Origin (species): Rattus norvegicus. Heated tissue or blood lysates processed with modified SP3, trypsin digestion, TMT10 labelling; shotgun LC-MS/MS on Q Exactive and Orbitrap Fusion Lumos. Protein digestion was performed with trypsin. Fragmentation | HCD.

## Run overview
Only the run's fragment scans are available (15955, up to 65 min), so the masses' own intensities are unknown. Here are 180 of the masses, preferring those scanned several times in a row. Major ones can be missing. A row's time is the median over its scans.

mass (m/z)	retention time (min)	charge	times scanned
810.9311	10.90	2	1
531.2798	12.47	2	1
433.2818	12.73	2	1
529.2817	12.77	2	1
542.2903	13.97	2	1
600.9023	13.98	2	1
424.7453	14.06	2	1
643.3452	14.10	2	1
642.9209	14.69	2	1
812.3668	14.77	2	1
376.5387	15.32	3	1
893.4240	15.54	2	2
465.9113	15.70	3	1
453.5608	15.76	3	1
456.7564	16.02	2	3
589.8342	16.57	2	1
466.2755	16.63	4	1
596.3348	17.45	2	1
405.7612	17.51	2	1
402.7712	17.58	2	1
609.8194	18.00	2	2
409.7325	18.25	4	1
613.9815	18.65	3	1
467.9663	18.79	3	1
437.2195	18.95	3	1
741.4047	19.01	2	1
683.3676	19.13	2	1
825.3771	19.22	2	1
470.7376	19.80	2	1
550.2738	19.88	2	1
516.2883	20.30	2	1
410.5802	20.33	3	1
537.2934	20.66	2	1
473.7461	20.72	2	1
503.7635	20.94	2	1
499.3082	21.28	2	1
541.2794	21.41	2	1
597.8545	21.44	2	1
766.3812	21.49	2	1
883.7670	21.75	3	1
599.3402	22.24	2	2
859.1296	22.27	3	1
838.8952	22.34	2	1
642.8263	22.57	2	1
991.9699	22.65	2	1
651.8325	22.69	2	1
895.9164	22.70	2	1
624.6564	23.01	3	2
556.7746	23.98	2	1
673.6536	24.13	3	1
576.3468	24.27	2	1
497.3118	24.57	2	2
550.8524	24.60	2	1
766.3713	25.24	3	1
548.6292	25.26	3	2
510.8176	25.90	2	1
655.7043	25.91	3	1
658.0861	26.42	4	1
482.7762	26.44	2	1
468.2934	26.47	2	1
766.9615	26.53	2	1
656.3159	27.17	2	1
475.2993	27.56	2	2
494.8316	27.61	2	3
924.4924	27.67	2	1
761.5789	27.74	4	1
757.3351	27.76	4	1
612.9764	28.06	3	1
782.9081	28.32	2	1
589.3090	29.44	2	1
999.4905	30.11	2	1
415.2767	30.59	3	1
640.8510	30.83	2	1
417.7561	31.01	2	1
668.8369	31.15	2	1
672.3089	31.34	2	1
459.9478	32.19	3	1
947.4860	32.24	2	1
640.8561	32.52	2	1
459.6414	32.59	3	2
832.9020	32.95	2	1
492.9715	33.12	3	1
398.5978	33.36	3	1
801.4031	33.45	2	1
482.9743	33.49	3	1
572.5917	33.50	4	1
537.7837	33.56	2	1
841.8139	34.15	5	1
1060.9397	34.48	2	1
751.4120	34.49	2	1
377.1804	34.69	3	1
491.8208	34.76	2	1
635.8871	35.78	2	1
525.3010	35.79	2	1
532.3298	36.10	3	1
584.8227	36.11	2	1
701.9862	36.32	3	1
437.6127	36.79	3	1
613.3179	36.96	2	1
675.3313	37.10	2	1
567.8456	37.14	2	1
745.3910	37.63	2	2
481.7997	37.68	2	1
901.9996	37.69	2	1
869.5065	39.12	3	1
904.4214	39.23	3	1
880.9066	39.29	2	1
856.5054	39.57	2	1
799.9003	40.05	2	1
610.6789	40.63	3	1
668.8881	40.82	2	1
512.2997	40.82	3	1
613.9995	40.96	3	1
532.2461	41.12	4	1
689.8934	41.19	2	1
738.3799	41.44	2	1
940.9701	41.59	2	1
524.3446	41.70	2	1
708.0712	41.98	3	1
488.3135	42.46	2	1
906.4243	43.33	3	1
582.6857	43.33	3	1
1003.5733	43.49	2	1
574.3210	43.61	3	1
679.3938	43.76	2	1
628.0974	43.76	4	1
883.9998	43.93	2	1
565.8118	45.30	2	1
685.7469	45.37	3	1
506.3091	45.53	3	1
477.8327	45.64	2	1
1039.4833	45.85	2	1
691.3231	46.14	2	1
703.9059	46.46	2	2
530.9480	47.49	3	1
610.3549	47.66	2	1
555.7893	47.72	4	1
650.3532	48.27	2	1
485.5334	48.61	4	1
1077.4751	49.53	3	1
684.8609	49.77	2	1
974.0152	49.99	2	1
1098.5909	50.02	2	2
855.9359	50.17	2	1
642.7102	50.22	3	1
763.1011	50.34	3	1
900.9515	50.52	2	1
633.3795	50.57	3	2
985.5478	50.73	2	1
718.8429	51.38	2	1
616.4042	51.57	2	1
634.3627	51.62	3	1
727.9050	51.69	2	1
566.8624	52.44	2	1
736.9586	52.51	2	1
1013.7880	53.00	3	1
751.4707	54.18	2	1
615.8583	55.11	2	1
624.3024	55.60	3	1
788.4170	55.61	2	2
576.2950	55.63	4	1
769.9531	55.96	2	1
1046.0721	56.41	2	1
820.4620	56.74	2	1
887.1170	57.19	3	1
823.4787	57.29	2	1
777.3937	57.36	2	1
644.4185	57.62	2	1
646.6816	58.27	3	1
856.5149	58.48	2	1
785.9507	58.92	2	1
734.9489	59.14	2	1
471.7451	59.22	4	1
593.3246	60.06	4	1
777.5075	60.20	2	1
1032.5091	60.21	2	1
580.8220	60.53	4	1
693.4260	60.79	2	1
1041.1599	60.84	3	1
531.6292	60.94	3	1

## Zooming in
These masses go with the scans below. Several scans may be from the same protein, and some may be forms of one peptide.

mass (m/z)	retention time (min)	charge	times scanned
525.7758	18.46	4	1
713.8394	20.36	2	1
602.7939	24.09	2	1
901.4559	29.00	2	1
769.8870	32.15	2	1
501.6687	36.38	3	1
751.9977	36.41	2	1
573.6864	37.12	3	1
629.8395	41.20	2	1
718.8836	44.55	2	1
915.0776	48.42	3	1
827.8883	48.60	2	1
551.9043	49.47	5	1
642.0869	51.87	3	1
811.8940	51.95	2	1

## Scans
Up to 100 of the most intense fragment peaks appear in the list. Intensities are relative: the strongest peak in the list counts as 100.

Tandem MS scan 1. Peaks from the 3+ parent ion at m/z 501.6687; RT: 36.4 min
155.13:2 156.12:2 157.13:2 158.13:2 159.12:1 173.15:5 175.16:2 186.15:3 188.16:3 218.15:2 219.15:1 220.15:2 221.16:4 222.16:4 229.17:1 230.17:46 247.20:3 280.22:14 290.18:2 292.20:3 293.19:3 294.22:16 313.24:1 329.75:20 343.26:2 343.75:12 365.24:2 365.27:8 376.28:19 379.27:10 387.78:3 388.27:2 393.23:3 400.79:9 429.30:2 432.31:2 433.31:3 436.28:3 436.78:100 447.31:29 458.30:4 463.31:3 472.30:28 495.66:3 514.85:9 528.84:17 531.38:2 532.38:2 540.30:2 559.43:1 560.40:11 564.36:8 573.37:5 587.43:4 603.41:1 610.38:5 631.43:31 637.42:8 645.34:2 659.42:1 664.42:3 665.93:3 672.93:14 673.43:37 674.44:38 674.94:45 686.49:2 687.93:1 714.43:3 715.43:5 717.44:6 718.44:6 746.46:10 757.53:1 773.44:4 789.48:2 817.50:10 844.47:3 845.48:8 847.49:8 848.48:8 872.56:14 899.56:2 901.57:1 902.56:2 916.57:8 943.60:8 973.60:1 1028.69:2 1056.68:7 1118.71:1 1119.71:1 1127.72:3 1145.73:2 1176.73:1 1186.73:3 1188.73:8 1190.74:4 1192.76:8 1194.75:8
Ranked matches: {"(+229.16)-K(+229.16)VADALAK(+229.16)": "99%"}
From: Hemoglobin subunit alpha-1/2 (Hba1, P01946) (or a close relative)
Interpreted peaks:
y1	376.28
y2	447.31
y3	560.40
y4	631.43
y5	746.46
y6	817.50
y7	916.57
b1	587.43
b1²⁺	294.22
b2	686.49
b2²⁺	343.75
b3	757.53
b3²⁺	379.27
b4	872.56
b4²⁺	436.78
b5	943.60
b5²⁺	472.30
b6	1056.68
b6²⁺	528.84
b7	1127.72
b7²⁺	564.36
y2-H2O	429.30
a1	559.43
a6	1028.69
parent-H2O³⁺	495.66
tag ion	230.17

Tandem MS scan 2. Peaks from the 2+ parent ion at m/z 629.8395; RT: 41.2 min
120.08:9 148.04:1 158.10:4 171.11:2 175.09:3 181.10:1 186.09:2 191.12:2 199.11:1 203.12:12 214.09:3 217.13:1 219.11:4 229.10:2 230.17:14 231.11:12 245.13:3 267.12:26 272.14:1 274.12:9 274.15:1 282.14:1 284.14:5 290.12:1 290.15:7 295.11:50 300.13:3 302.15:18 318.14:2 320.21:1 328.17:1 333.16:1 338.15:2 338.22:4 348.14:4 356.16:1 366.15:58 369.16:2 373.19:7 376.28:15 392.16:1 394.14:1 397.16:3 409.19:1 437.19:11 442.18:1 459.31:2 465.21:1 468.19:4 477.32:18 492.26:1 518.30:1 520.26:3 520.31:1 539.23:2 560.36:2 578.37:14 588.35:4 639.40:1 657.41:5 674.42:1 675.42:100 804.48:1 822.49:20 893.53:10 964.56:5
Ranked matches: {"M(+15.99)FAAFPTTK(+229.16)": "99%"}
From: Hemoglobin subunit alpha-1/2 (Hba1, P01946) (or a close relative)
Interpreted peaks:
y1	376.28
y2	477.32
y3	578.37
y4	675.42
y4²⁺	338.22
y5	822.49
y6	893.53
y7	964.56
b2	295.11
b3	366.15
b4	437.19
y2-H2O	459.31
y3-H2O	560.36
y4-H2O	657.41
y5-H2O	804.48
b2-CH4SO	231.11
b3-CH4SO	302.15
b3-H2O	348.14
b4-CH4SO	373.19
b5-CH4SO	520.26
a2	267.12
a3	338.15
a4	409.19
internal PT-CO	171.11
internal PT-H2O	181.10
internal FA-CO	191.12
internal PT	199.11
internal FP-CO	217.13
internal FA	219.11
internal FP	245.13
internal FAA	290.15
Imm-F	120.08
tag ion	230.17

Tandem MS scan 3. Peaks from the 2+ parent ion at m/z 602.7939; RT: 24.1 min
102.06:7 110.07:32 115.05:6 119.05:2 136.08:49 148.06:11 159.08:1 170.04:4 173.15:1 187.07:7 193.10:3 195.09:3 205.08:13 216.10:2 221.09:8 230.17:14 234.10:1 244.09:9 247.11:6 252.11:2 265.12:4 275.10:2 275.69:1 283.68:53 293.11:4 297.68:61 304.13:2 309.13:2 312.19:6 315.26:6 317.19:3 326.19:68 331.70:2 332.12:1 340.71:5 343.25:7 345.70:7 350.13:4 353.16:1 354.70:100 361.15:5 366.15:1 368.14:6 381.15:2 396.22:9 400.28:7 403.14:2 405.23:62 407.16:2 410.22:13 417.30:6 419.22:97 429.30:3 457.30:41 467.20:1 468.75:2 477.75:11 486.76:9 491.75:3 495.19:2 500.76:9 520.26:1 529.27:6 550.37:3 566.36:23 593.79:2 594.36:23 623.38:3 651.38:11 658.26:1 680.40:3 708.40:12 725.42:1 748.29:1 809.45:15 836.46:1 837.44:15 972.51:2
Ranked matches: {"(+229.16)-IGGHGGEYGE": "99%"}
From: Hemoglobin subunit alpha-1/2 (Hba1, P01946) (or a close relative)
Interpreted peaks:
y1	148.06
y2	205.08
y3	368.14
y7	748.29
b1	343.25
b2	400.28
b3	457.30
b4	594.36
b5	651.38
b5²⁺	326.19
b6	708.40
b6²⁺	354.70
b7	837.44
b7²⁺	419.22
b8²⁺	500.76
b9²⁺	529.27
y2-H2O	187.07
y3-H2O	350.13
b5-H2O²⁺	317.19
b6-H2O²⁺	345.70
b7-H2O²⁺	410.22
b8-H2O²⁺	491.75
b9-H2O²⁺	520.26
a1	315.26
a3	429.30
a4	566.36
a5	623.38
a6	680.40
a7	809.45
parent-H2O²⁺	593.79
internal GG	115.05
internal YG-CO	193.10
internal GH	195.09
internal YG	221.09
internal GGE	244.09
internal GGH	252.11
internal EY-CO	265.12
internal EY-H2O	275.10
internal EY	293.11
internal GGHG	309.13
internal HGGE	381.15
internal GGEY	407.16
Imm-E	102.06
Imm-H	110.07
Imm-Y	136.08
tag ion	230.17

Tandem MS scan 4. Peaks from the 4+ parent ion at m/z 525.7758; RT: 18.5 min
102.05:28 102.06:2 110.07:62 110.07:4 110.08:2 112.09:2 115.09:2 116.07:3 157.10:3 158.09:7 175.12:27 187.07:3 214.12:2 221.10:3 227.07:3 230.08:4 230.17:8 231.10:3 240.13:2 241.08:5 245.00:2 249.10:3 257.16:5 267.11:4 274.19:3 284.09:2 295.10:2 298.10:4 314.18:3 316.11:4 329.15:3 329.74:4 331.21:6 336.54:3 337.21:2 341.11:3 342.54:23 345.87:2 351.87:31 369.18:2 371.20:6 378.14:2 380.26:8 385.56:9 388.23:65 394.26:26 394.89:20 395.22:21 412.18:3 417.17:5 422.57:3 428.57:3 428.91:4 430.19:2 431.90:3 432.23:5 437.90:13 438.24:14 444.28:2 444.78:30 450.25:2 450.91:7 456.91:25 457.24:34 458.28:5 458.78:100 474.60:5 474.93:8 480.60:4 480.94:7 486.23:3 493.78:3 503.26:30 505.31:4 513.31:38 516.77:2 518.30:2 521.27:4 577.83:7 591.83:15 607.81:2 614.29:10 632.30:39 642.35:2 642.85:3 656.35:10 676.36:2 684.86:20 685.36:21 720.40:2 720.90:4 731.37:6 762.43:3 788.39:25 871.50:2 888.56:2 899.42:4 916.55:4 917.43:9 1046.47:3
Ranked matches: {"(+229.16)-AK(+229.16)EEHEEGVEDGGVR via the M+1 peak": "99%"}
From: Solute carrier family 4 member 1 adaptor protein (Slc4a1ap, A0A8I6A1K0)
Interpreted peaks:
y1	175.12
y2	274.19
y3	331.21
y4	388.23
y5	503.26
y6	632.30
y7	731.37
y8	788.39
y9	917.43
y10	1046.47
b2²⁺	329.74
b3²⁺	394.26
b4	916.55
b4²⁺	458.78
b5³⁺	351.87
b6²⁺	591.83
b6³⁺	394.89
b7²⁺	656.35
b7³⁺	437.90
b8²⁺	684.86
b8³⁺	456.91
y1-NH3	158.09
y2-NH3	257.16
y3-NH3	314.18
y4-NH3	371.20
y5-NH3	486.23
y6-H2O	614.29
y9-H2O	899.42
b5-H2O²⁺	518.30
a4	888.56
internal GV	157.10
internal EG	187.07
internal GGV	214.12
internal DGG	230.08
internal EH-H2O	249.10
internal EH	267.11
internal EEG-H2O	298.10
internal EEG	316.11
internal DGGV	329.15
Imm-E	102.05
Imm-H	110.07
Imm-R-NH3	112.09
tag ion	230.17
b6³⁺+i	395.22
b7³⁺+i	438.24
b8³⁺+i	457.24
b8²⁺+i	685.36

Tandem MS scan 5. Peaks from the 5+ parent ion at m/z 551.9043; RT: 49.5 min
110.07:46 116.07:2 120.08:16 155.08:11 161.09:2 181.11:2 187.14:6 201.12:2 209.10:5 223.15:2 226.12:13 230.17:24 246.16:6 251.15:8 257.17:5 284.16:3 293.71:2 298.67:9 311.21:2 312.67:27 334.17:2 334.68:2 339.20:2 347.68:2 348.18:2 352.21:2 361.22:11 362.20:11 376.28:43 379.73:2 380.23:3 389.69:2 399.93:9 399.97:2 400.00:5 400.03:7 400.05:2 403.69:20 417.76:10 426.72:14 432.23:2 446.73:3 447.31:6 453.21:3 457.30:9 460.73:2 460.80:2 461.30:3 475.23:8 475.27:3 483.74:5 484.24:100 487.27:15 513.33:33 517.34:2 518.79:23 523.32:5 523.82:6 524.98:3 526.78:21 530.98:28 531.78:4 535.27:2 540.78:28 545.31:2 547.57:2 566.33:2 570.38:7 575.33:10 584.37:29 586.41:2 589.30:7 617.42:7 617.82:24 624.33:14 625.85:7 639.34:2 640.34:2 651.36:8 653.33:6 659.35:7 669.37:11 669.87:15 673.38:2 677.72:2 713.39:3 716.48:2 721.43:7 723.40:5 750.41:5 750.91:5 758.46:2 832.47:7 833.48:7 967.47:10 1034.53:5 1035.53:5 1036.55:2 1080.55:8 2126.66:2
Ranked matches: {"(+229.16)-AADHVEDLPGALSTLSDLHAHK(+229.16)": "99%"}
From: Hemoglobin subunit alpha-1/2 (Hba1, P01946) (or a close relative)
Interpreted peaks:
y1	376.28
y2	513.33
y2²⁺	257.17
y3	584.37
y4	721.43
y4²⁺	361.22
y5²⁺	417.76
y6²⁺	475.27
y7²⁺	518.79
y8²⁺	575.33
y9²⁺	625.85
y10²⁺	669.37
b3	487.27
b4	624.33
b4²⁺	312.67
b5	723.40
b5²⁺	362.20
b6²⁺	426.72
b7	967.47
b7²⁺	484.24
b8	1080.55
b8²⁺	540.78
b9²⁺	589.30
b10²⁺	617.82
b11²⁺	653.33
y8-H2O²⁺	566.33
b7-H2O²⁺	475.23
b8-H2O²⁺	531.78
internal PG	155.08
internal HA-CO	181.11
internal LS	201.12
internal HA	209.10
internal LH-CO	223.15
internal PGA	226.12
internal LH	251.15
internal LPGA	339.20
internal SDLH	453.21
Imm-H	110.07
tag ion	230.17
y10²⁺+i	669.87

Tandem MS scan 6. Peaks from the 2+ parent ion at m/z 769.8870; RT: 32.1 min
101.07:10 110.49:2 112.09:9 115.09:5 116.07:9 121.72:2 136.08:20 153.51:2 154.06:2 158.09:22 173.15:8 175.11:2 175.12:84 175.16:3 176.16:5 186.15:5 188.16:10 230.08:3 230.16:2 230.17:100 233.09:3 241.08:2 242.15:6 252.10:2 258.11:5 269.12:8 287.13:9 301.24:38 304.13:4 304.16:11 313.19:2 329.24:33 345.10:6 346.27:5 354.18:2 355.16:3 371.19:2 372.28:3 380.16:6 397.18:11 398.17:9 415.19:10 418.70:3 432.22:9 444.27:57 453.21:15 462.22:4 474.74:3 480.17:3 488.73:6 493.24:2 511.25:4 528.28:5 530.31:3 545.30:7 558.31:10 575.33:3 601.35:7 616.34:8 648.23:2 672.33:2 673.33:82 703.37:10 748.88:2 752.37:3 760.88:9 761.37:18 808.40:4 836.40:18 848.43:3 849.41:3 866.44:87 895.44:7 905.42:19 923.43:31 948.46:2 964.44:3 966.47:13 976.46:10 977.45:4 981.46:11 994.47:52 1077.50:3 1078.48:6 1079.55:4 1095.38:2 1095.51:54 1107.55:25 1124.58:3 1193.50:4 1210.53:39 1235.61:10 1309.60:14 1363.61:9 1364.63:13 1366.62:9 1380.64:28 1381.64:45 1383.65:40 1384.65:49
Ranked matches: {"(+229.16)-VDNDYSALQER": "99%"}
From: URI1, prefoldin-like chaperone (Uri1, A0ABK0M3M5)
Interpreted peaks:
y1	175.12
y2	304.16
y3	432.22
y4	545.30
y5	616.34
y6	703.37
y7	866.44
y8	981.46
y9	1095.51
y10	1210.53
b1	329.24
b2	444.27
b3	558.31
b4	673.33
b5	836.40
b6	923.43
b7	994.47
b8	1107.55
b9	1235.61
y1-NH3	158.09
y2-NH3	287.13
y3-NH3	415.19
y4-NH3	528.28
y7-H2O	848.43
y7-NH3	849.41
y8-NH3	964.44
y9-H2O	1077.50
y9-NH3	1078.48
y10-NH3	1193.50
b6-H2O	905.42
b7-H2O	976.46
b7-NH3	977.45
a1	301.24
a3	530.31
a5	808.40
a6	895.44
a7	966.47
a8	1079.55
parent-H2O²⁺	760.88
parent-NH3²⁺	761.37
internal DN	230.08
internal LQ	242.15
internal QE	258.11
internal ALQ	313.19
internal DND	345.10
internal LQE	371.19
internal NDYS	480.17
Imm-Q	101.07
Imm-R-NH3	112.09
Imm-Y	136.08
tag ion	230.17

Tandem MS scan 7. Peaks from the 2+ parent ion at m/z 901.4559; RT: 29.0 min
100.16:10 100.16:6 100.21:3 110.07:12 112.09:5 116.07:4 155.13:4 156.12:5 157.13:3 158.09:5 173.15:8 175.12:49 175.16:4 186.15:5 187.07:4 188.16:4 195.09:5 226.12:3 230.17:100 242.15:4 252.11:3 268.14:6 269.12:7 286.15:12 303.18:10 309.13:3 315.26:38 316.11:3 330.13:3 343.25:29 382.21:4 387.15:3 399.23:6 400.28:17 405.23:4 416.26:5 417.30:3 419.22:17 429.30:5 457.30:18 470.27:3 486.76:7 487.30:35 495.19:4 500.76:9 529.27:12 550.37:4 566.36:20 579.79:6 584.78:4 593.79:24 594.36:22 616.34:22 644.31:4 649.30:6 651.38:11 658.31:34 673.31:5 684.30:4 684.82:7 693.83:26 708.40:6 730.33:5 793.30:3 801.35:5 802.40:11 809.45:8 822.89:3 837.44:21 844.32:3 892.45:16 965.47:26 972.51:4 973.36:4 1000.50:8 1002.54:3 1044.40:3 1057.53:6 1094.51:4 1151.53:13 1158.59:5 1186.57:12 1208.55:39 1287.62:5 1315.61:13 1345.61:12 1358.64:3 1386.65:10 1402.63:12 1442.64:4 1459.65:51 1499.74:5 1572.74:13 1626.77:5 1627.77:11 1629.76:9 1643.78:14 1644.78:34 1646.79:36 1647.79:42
Relative to scan 3, this peptide measures about 597.32 Da heavier. Shared peaks include that scan's b3, b4, b5, b6, b7, b7²⁺, b8²⁺ and b9²⁺. Moved by the same mass: scan 3's y2 to 802.40 (y7 here), y3 to 965.47 (y8 here), y7 to 1345.61 (y12 here).
Ranked matches: {"(+229.16)-IGGHGGEYGEEALQR": "99%"}
From: Hemoglobin subunit alpha-1/2 (Hba1, P01946) (or a close relative)
Interpreted peaks:
y1	175.12
y2	303.18
y3	416.26
y4	487.30
y5	616.34
y7	802.40
y8	965.47
y9	1094.51
y10	1151.53
y11	1208.55
y12	1345.61
y12²⁺	673.31
y13	1402.63
y14	1459.65
y14²⁺	730.33
b1	343.25
b2	400.28
b3	457.30
b4	594.36
b5	651.38
b6	708.40
b7	837.44
b7²⁺	419.22
b8	1000.50
b8²⁺	500.76
b9	1057.53
b9²⁺	529.27
b10	1186.57
b10²⁺	593.79
b11	1315.61
b11²⁺	658.31
b12	1386.65
b12²⁺	693.83
b13	1499.74
y1-NH3	158.09
y2-NH3	286.15
y3-NH3	399.23
y4-NH3	470.27
y14-NH3	1442.64
b10-H2O²⁺	584.78
b11-H2O²⁺	649.30
b12-H2O²⁺	684.82
a1	315.26
a3	429.30
a4	566.36
a7	809.45
a8	972.51
a11	1287.62
a12	1358.64
parent-H2O²⁺	892.45
internal GE	187.07
internal GH	195.09
internal LQ	242.15
internal GGH	252.11
internal GGHG	309.13
internal GEE	316.11
internal EEA	330.13
internal GEEA	387.15
Imm-H	110.07
Imm-R-NH3	112.09
tag ion	230.17

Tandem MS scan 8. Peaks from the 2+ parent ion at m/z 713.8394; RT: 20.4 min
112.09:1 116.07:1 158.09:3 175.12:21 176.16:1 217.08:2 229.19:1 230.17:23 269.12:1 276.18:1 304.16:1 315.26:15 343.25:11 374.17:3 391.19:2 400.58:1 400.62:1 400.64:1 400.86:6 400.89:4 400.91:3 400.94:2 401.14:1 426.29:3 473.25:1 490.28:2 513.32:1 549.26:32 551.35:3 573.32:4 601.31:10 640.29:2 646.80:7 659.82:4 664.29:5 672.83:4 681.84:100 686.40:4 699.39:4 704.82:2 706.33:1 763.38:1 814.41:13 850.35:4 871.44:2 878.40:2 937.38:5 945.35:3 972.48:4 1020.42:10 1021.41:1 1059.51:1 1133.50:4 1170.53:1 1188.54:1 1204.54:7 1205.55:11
Ranked matches: {"(+229.16)-LM(+15.99)SGEDGTSER": "99%"}
From: LIM and calponin homology domains 1 (Limch1, A0A8I5XVC5)
Interpreted peaks:
y1	175.12
y2	304.16
y3	391.19
y5	549.26
y6	664.29
y8	850.35
y9	937.38
b1	343.25
b2	490.28
b5	763.38
b6	878.40
y1-NH3	158.09
y3-NH3	374.17
y10-CH4SO	1020.42
b2-CH4SO	426.29
b3-CH4SO	513.32
b5-CH4SO	699.39
b6-CH4SO	814.41
b7-CH4SO	871.44
b8-CH4SO	972.48
b9-CH4SO	1059.51
a1	315.26
parent-CH4SO²⁺	681.84
parent-H2O²⁺	704.82
Imm-R-NH3	112.09
tag ion	230.17

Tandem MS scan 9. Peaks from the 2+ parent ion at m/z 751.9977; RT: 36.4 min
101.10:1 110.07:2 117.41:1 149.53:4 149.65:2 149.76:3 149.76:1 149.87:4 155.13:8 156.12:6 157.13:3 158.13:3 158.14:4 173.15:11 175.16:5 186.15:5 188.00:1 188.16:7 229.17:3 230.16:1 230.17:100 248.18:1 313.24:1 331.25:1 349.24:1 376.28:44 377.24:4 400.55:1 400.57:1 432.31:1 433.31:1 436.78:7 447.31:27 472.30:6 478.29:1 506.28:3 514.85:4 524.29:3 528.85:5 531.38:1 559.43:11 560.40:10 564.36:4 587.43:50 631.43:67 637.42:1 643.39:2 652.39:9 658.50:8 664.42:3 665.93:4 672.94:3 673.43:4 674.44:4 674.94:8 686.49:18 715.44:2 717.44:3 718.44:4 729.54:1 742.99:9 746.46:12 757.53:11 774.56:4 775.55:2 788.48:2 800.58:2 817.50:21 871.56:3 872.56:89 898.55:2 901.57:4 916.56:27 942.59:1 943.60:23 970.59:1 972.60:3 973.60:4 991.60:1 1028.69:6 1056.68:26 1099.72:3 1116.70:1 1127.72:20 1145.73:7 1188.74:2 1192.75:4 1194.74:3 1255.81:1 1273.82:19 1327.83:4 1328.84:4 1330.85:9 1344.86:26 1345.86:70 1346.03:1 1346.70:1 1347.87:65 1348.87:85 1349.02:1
The same neutral mass as scan 1, in a different charge state and at about the same time. The peaks in common include scan 1's b7²⁺, y1, y2, y3, y4, y5, y6 and y7.
Ranked matches: {"(+229.16)-K(+229.16)VADALAK(+229.16)": "99%"}
From: Hemoglobin subunit alpha-1/2 (Hba1, P01946) (or a close relative)
Interpreted peaks:
y1	376.28
y2	447.31
y3	560.40
y4	631.43
y5	746.46
y6	817.50
y7	916.56
b1	587.43
b2	686.49
b3	757.53
b4	872.56
b4²⁺	436.78
b5	943.60
b5²⁺	472.30
b6	1056.68
b6²⁺	528.85
b7	1127.72
b7²⁺	564.36
y7-H2O	898.55
a1	559.43
a2	658.50
a3	729.54
a6	1028.69
a7	1099.72
parent-H2O²⁺	742.99
tag ion	230.17

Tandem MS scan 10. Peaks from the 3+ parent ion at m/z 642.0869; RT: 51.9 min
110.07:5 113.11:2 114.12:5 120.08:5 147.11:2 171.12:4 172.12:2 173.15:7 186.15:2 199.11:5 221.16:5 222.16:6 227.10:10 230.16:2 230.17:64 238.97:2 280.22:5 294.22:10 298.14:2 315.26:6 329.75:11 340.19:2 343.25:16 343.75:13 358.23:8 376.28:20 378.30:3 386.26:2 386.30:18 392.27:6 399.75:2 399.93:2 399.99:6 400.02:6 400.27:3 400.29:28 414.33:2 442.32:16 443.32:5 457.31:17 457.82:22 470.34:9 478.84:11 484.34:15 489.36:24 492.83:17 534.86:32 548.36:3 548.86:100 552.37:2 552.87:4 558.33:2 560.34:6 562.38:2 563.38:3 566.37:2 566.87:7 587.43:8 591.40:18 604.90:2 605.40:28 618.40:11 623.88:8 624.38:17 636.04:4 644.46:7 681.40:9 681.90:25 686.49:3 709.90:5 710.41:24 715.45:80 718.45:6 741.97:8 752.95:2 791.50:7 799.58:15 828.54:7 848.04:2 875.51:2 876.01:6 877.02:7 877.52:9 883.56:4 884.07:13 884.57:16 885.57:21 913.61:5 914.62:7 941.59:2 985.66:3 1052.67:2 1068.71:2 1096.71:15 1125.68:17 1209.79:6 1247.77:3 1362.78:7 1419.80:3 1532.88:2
Ranked matches: {"(+229.16)-LVK(+229.16)PAEIPELK(+229.16)": "99%"}
From: Solute carrier family 4 member 1 adaptor protein (Slc4a1ap, A0A8I6A1K0)
Interpreted peaks:
y1	376.28
y2	489.36
y3	618.40
y4	715.45
y4²⁺	358.23
y5	828.54
y8	1125.68
y9²⁺	741.97
y10²⁺	791.50
b1	343.25
b2	442.32
b3	799.58
b3²⁺	400.29
b5²⁺	484.34
b6	1096.71
b6²⁺	548.86
b7	1209.79
b7²⁺	605.40
b9²⁺	718.45
a1	315.26
a2	414.33
a6	1068.71
internal PE-CO	199.11
internal PE	227.10
internal PAE	298.14
internal EIP	340.19
tag ion	230.17

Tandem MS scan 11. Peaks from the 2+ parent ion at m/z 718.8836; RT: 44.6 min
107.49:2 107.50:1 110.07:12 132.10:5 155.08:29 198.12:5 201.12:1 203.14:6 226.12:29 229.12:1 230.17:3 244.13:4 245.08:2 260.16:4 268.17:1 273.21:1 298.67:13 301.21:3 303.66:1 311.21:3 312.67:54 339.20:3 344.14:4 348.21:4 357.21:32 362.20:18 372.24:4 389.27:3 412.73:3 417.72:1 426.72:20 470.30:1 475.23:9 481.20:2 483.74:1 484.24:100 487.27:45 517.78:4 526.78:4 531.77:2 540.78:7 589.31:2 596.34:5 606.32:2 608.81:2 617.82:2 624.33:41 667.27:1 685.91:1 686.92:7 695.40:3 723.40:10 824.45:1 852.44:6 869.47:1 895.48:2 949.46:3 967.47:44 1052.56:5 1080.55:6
Compared with scan 5, the neutral mass is about 1318.73 Da lighter. The peaks in common include scan 5's b5, b6²⁺, b7, b7²⁺, b8, b8²⁺, b9²⁺ and b10²⁺.
Ranked matches: {"(+229.16)-AADHVEDLPGAL": "99%"}
From: Hemoglobin subunit alpha-1/2 (Hba1, P01946) (or a close relative)
Interpreted peaks:
y1	132.10
y2	203.14
y3	260.16
y4	357.21
y5	470.30
b1	301.21
b2	372.24
b3	487.27
b4	624.33
b5	723.40
b6	852.44
b6²⁺	426.72
b7	967.47
b7²⁺	484.24
b8	1080.55
b8²⁺	540.78
b9²⁺	589.31
b10²⁺	617.82
y4-H2O	339.20
b4-H2O	606.32
b6-H2O²⁺	417.72
b7-H2O	949.46
b7-H2O²⁺	475.23
b8-H2O²⁺	531.77
b10-H2O²⁺	608.81
a1	273.21
a4	596.34
a5	695.40
a6	824.45
a8	1052.56
internal PG	155.08
internal VE-CO	201.12
internal PGA	226.12
internal VE	229.12
internal ED	245.08
internal LPG	268.17
internal VED	344.14
internal DHVE	481.20
Imm-H	110.07
tag ion	230.17

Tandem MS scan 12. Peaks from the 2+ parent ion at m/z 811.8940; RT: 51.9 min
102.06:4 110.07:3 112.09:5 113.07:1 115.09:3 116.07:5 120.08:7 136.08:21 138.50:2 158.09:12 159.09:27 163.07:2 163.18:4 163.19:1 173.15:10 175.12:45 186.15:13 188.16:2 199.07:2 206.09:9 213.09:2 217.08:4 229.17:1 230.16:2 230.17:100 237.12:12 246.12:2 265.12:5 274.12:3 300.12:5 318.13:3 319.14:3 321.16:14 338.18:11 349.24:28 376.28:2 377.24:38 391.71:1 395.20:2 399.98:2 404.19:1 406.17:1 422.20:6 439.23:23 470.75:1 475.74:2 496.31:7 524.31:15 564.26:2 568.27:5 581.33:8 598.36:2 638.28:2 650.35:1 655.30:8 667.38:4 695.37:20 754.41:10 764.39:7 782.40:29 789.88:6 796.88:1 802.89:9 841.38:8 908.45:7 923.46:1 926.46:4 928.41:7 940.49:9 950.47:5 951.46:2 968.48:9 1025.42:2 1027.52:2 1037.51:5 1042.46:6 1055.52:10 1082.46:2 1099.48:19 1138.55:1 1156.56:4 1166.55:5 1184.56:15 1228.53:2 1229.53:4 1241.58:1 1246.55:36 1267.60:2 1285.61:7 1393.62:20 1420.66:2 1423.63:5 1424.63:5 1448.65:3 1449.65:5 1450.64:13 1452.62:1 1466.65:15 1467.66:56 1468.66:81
Ranked matches: {"(+229.16)-FFGNSWSETYR": "99%"}
From: Aflatoxin B1 aldehyde reductase member 2 (Akr7a2, Q8CG45)
Interpreted peaks:
y1	175.12
y2	338.18
y3	439.23
y4	568.27
y5	655.30
y6	841.38
y7	928.41
y8	1042.46
y9	1099.48
y10	1246.55
b1	377.24
b2	524.31
b3	581.33
b4	695.37
b5	782.40
b6	968.48
b7	1055.52
b8	1184.56
b9	1285.61
y1-NH3	158.09
y2-NH3	321.16
y3-NH3	422.20
y5-NH3	638.28
y9-NH3	1082.46
y10-H2O	1228.53
y10-NH3	1229.53
b5-H2O	764.39
b6-H2O	950.47
b6-NH3	951.46
b7-H2O	1037.51
b8-H2O	1166.55
b9-H2O	1267.60
a1	349.24
a2	496.31
a4	667.38
a5	754.41
a6	940.49
a7	1027.52
a8	1156.56
parent-H2O²⁺	802.89
internal SE-H2O	199.07
internal SE	217.08
internal TY-CO	237.12
internal SW-CO	246.12
internal TY	265.12
internal SW	274.12
internal SET-H2O	300.12
internal SET	318.13
internal FGN	319.14
internal FGNS	406.17
Imm-E	102.06
Imm-R-NH3	112.09
Imm-F	120.08
Imm-Y	136.08
Imm-W	159.09
tag ion	230.17

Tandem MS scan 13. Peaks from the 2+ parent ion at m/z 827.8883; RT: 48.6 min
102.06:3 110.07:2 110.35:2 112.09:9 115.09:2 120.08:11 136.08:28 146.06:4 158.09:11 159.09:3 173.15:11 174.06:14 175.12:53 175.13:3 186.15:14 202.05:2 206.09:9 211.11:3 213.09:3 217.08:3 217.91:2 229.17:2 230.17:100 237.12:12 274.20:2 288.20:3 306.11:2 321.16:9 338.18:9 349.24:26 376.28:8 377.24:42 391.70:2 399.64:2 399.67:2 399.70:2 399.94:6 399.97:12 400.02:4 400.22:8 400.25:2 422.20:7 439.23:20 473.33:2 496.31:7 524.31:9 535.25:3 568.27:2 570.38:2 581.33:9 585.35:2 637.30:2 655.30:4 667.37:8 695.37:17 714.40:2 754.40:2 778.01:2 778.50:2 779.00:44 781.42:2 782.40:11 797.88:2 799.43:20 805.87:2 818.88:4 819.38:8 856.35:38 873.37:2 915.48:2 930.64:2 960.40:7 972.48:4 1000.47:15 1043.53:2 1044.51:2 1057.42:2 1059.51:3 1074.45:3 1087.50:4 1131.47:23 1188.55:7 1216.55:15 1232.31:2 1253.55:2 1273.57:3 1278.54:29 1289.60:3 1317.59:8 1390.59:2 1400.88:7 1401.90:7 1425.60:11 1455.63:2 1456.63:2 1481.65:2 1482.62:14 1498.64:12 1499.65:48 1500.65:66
Relative to scan 12, the neutral mass is about 31.99 Da heavier. Shared peaks include that scan's b3, b4, b5, y1, y2, y3, y4 and y5. Shifted by that mass: scan 12's b6 to 1000.47, b7 to 1087.50, b8 to 1216.55, b9 to 1317.59, y6 to 873.37.
Ranked matches: {"(+229.16)-FFGNSW(+31.99)SETYR": "90%"}
From: Aflatoxin B1 aldehyde reductase member 2 (Akr7a2, Q8CG45)
Interpreted peaks:
y1	175.12
y2	338.18
y3	439.23
y4	568.27
y5	655.30
y6	873.37
y7	960.40
y8	1074.45
y9	1131.47
y10	1278.54
b1	377.24
b2	524.31
b3	581.33
b4	695.37
b5	782.40
b6	1000.47
b7	1087.50
b8	1216.55
b9	1317.59
y1-NH3	158.09
y2-NH3	321.16
y3-NH3	422.20
y5-H2O	637.30
y6-NH3	856.35
y8-NH3	1057.42
a1	349.24
a2	496.31
a4	667.37
a5	754.40
a6	972.48
a7	1059.51
a8	1188.55
a9	1289.60
parent-H2O²⁺	818.88
parent-NH3²⁺	819.38
internal SE	217.08
internal SW(+31.99)	306.11
Imm-E	102.06
Imm-R-NH3	112.09
Imm-F	120.08
Imm-Y	136.08
Imm-W	159.09
tag ion	230.17

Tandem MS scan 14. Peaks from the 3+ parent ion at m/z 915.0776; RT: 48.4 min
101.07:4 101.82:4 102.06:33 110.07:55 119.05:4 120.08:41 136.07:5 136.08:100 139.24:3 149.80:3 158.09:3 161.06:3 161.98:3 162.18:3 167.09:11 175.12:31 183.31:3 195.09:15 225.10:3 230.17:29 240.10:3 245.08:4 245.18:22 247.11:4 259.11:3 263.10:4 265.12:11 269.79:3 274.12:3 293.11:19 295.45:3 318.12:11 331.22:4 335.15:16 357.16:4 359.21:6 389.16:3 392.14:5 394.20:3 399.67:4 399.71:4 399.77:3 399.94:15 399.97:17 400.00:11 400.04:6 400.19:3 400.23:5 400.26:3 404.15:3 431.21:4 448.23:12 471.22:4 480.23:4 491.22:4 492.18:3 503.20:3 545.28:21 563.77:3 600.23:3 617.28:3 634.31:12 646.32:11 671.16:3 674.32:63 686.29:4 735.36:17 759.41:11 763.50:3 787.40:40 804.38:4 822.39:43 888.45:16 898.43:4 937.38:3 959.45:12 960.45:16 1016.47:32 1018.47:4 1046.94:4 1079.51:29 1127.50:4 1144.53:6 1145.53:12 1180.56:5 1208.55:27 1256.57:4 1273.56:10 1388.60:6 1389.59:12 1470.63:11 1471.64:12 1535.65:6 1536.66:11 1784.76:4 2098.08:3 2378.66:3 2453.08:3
Ranked matches: {"(+229.16)-EGEELEYEFDEQGHSTWLC(+57.02)R": "99%"}
From: Solute carrier family 4 member 1 adaptor protein (Slc4a1ap, A0A8I6A1K0)
Interpreted peaks:
y1	175.12
y2	335.15
y3	448.23
y4	634.31
y5	735.36
y6	822.39
y7	959.45
y7²⁺	480.23
y8	1016.47
y9	1144.53
y10	1273.56
y11	1388.60
y12	1535.65
b1	359.21
b3	545.28
b4	674.32
b5	787.40
b7	1079.51
b8	1208.55
b10	1470.63
b13	1784.76
y1-NH3	158.09
y2-NH3	318.12
y3-NH3	431.21
y4-NH3	617.28
y6-H2O	804.38
y7-H2O²⁺	471.22
y9-NH3	1127.50
y9-H2O²⁺	563.77
y11-NH3²⁺	686.29
b6-H2O	898.43
b16-NH3²⁺	1046.94
a1	331.22
a4	646.32
a5	759.41
a8	1180.56
internal GH-CO	167.09
internal GH	195.09
internal HS	225.10
internal DE	245.08
internal FD	263.10
internal EY-CO	265.12
internal LC(+57.02)	274.12
internal EY	293.11
internal EFD	392.14
Imm-Q	101.07
Imm-E	102.06
Imm-H	110.07
Imm-F	120.08
Imm-Y	136.08
tag ion	230.17
b10+i	1471.64

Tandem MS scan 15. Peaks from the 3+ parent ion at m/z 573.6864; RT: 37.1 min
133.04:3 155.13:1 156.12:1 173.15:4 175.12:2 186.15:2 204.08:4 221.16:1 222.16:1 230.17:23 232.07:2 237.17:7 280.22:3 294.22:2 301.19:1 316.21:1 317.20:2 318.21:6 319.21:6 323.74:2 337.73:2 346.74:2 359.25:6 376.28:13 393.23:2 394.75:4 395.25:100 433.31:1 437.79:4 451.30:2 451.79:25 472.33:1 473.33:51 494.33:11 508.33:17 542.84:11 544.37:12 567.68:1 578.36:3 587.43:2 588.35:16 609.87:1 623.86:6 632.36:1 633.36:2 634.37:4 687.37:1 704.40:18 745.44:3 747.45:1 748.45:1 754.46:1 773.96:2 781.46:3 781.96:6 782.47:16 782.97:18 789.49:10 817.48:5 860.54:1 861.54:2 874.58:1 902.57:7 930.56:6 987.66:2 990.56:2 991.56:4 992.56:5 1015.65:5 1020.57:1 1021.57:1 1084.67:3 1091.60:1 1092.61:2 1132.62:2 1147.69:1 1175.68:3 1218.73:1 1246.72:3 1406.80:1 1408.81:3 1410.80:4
Ranked matches: {"(+229.16)-K(+229.16)SDLIC(+57.02)APK(+229.16)": "99%"}
From: Coronin (Coro1c, A6J220)
Interpreted peaks:
y1	376.28
y2	473.33
y2²⁺	237.17
y3	544.37
y4	704.40
y5	817.48
y6	930.56
y8	1132.62
b1	587.43
b1²⁺	294.22
b2²⁺	337.73
b3	789.49
b3²⁺	395.25
b4	902.57
b4²⁺	451.79
b5	1015.65
b5²⁺	508.33
b6	1175.68
b6²⁺	588.35
b7	1246.72
b7²⁺	623.86
y4-NH3	687.37
a4	874.58
a5	987.66
a6	1147.69
a7	1218.73
parent-H2O³⁺	567.68
internal C(+57.02)A-CO	204.08
internal C(+57.02)A	232.07
Imm-C(cam)	133.04
tag ion	230.17

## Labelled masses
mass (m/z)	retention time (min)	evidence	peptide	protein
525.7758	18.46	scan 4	(+229.16)-AK(+229.16)EEHEEGVEDGGVR via the M+1 peak	Slc4a1ap
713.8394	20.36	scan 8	(+229.16)-LM(+15.99)SGEDGTSER	Limch1
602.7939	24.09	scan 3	(+229.16)-IGGHGGEYGE	Hba1 (or a close relative)
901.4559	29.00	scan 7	(+229.16)-IGGHGGEYGEEALQR	Hba1 (or a close relative)
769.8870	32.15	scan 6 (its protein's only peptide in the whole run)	(+229.16)-VDNDYSALQER	Uri1 (rests on one peptide)
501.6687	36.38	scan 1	(+229.16)-K(+229.16)VADALAK(+229.16)	Hba1 (or a close relative)
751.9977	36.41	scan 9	(+229.16)-K(+229.16)VADALAK(+229.16)	Hba1 (or a close relative)
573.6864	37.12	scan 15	(+229.16)-K(+229.16)SDLIC(+57.02)APK(+229.16)	Coro1c
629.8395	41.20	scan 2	M(+15.99)FAAFPTTK(+229.16)	Hba1 (or a close relative)
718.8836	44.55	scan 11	(+229.16)-AADHVEDLPGAL	Hba1 (or a close relative)
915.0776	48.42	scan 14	(+229.16)-EGEELEYEFDEQGHSTWLC(+57.02)R	Slc4a1ap
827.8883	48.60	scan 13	(+229.16)-FFGNSW(+31.99)SETYR	Akr7a2
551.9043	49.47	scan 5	(+229.16)-AADHVEDLPGALSTLSDLHAHK(+229.16)	Hba1 (or a close relative)
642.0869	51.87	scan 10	(+229.16)-LVK(+229.16)PAEIPELK(+229.16)	Slc4a1ap
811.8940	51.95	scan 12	(+229.16)-FFGNSWSETYR	Akr7a2

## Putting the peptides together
- Scans 1, 2, 3, 5, 7, 9 and 11: 6 peptides of Hemoglobin subunit alpha-1/2 (Hba1, P01946). These scans cover residues 18-41 and 62-91 of its 142 residues.
- Scans 4, 10 and 14: 3 peptides of Solute carrier family 4 member 1 adaptor protein (Slc4a1ap, A0A8I6A1K0). These scans cover residues 327-346, 523-533 and 605-619 of its 738 residues.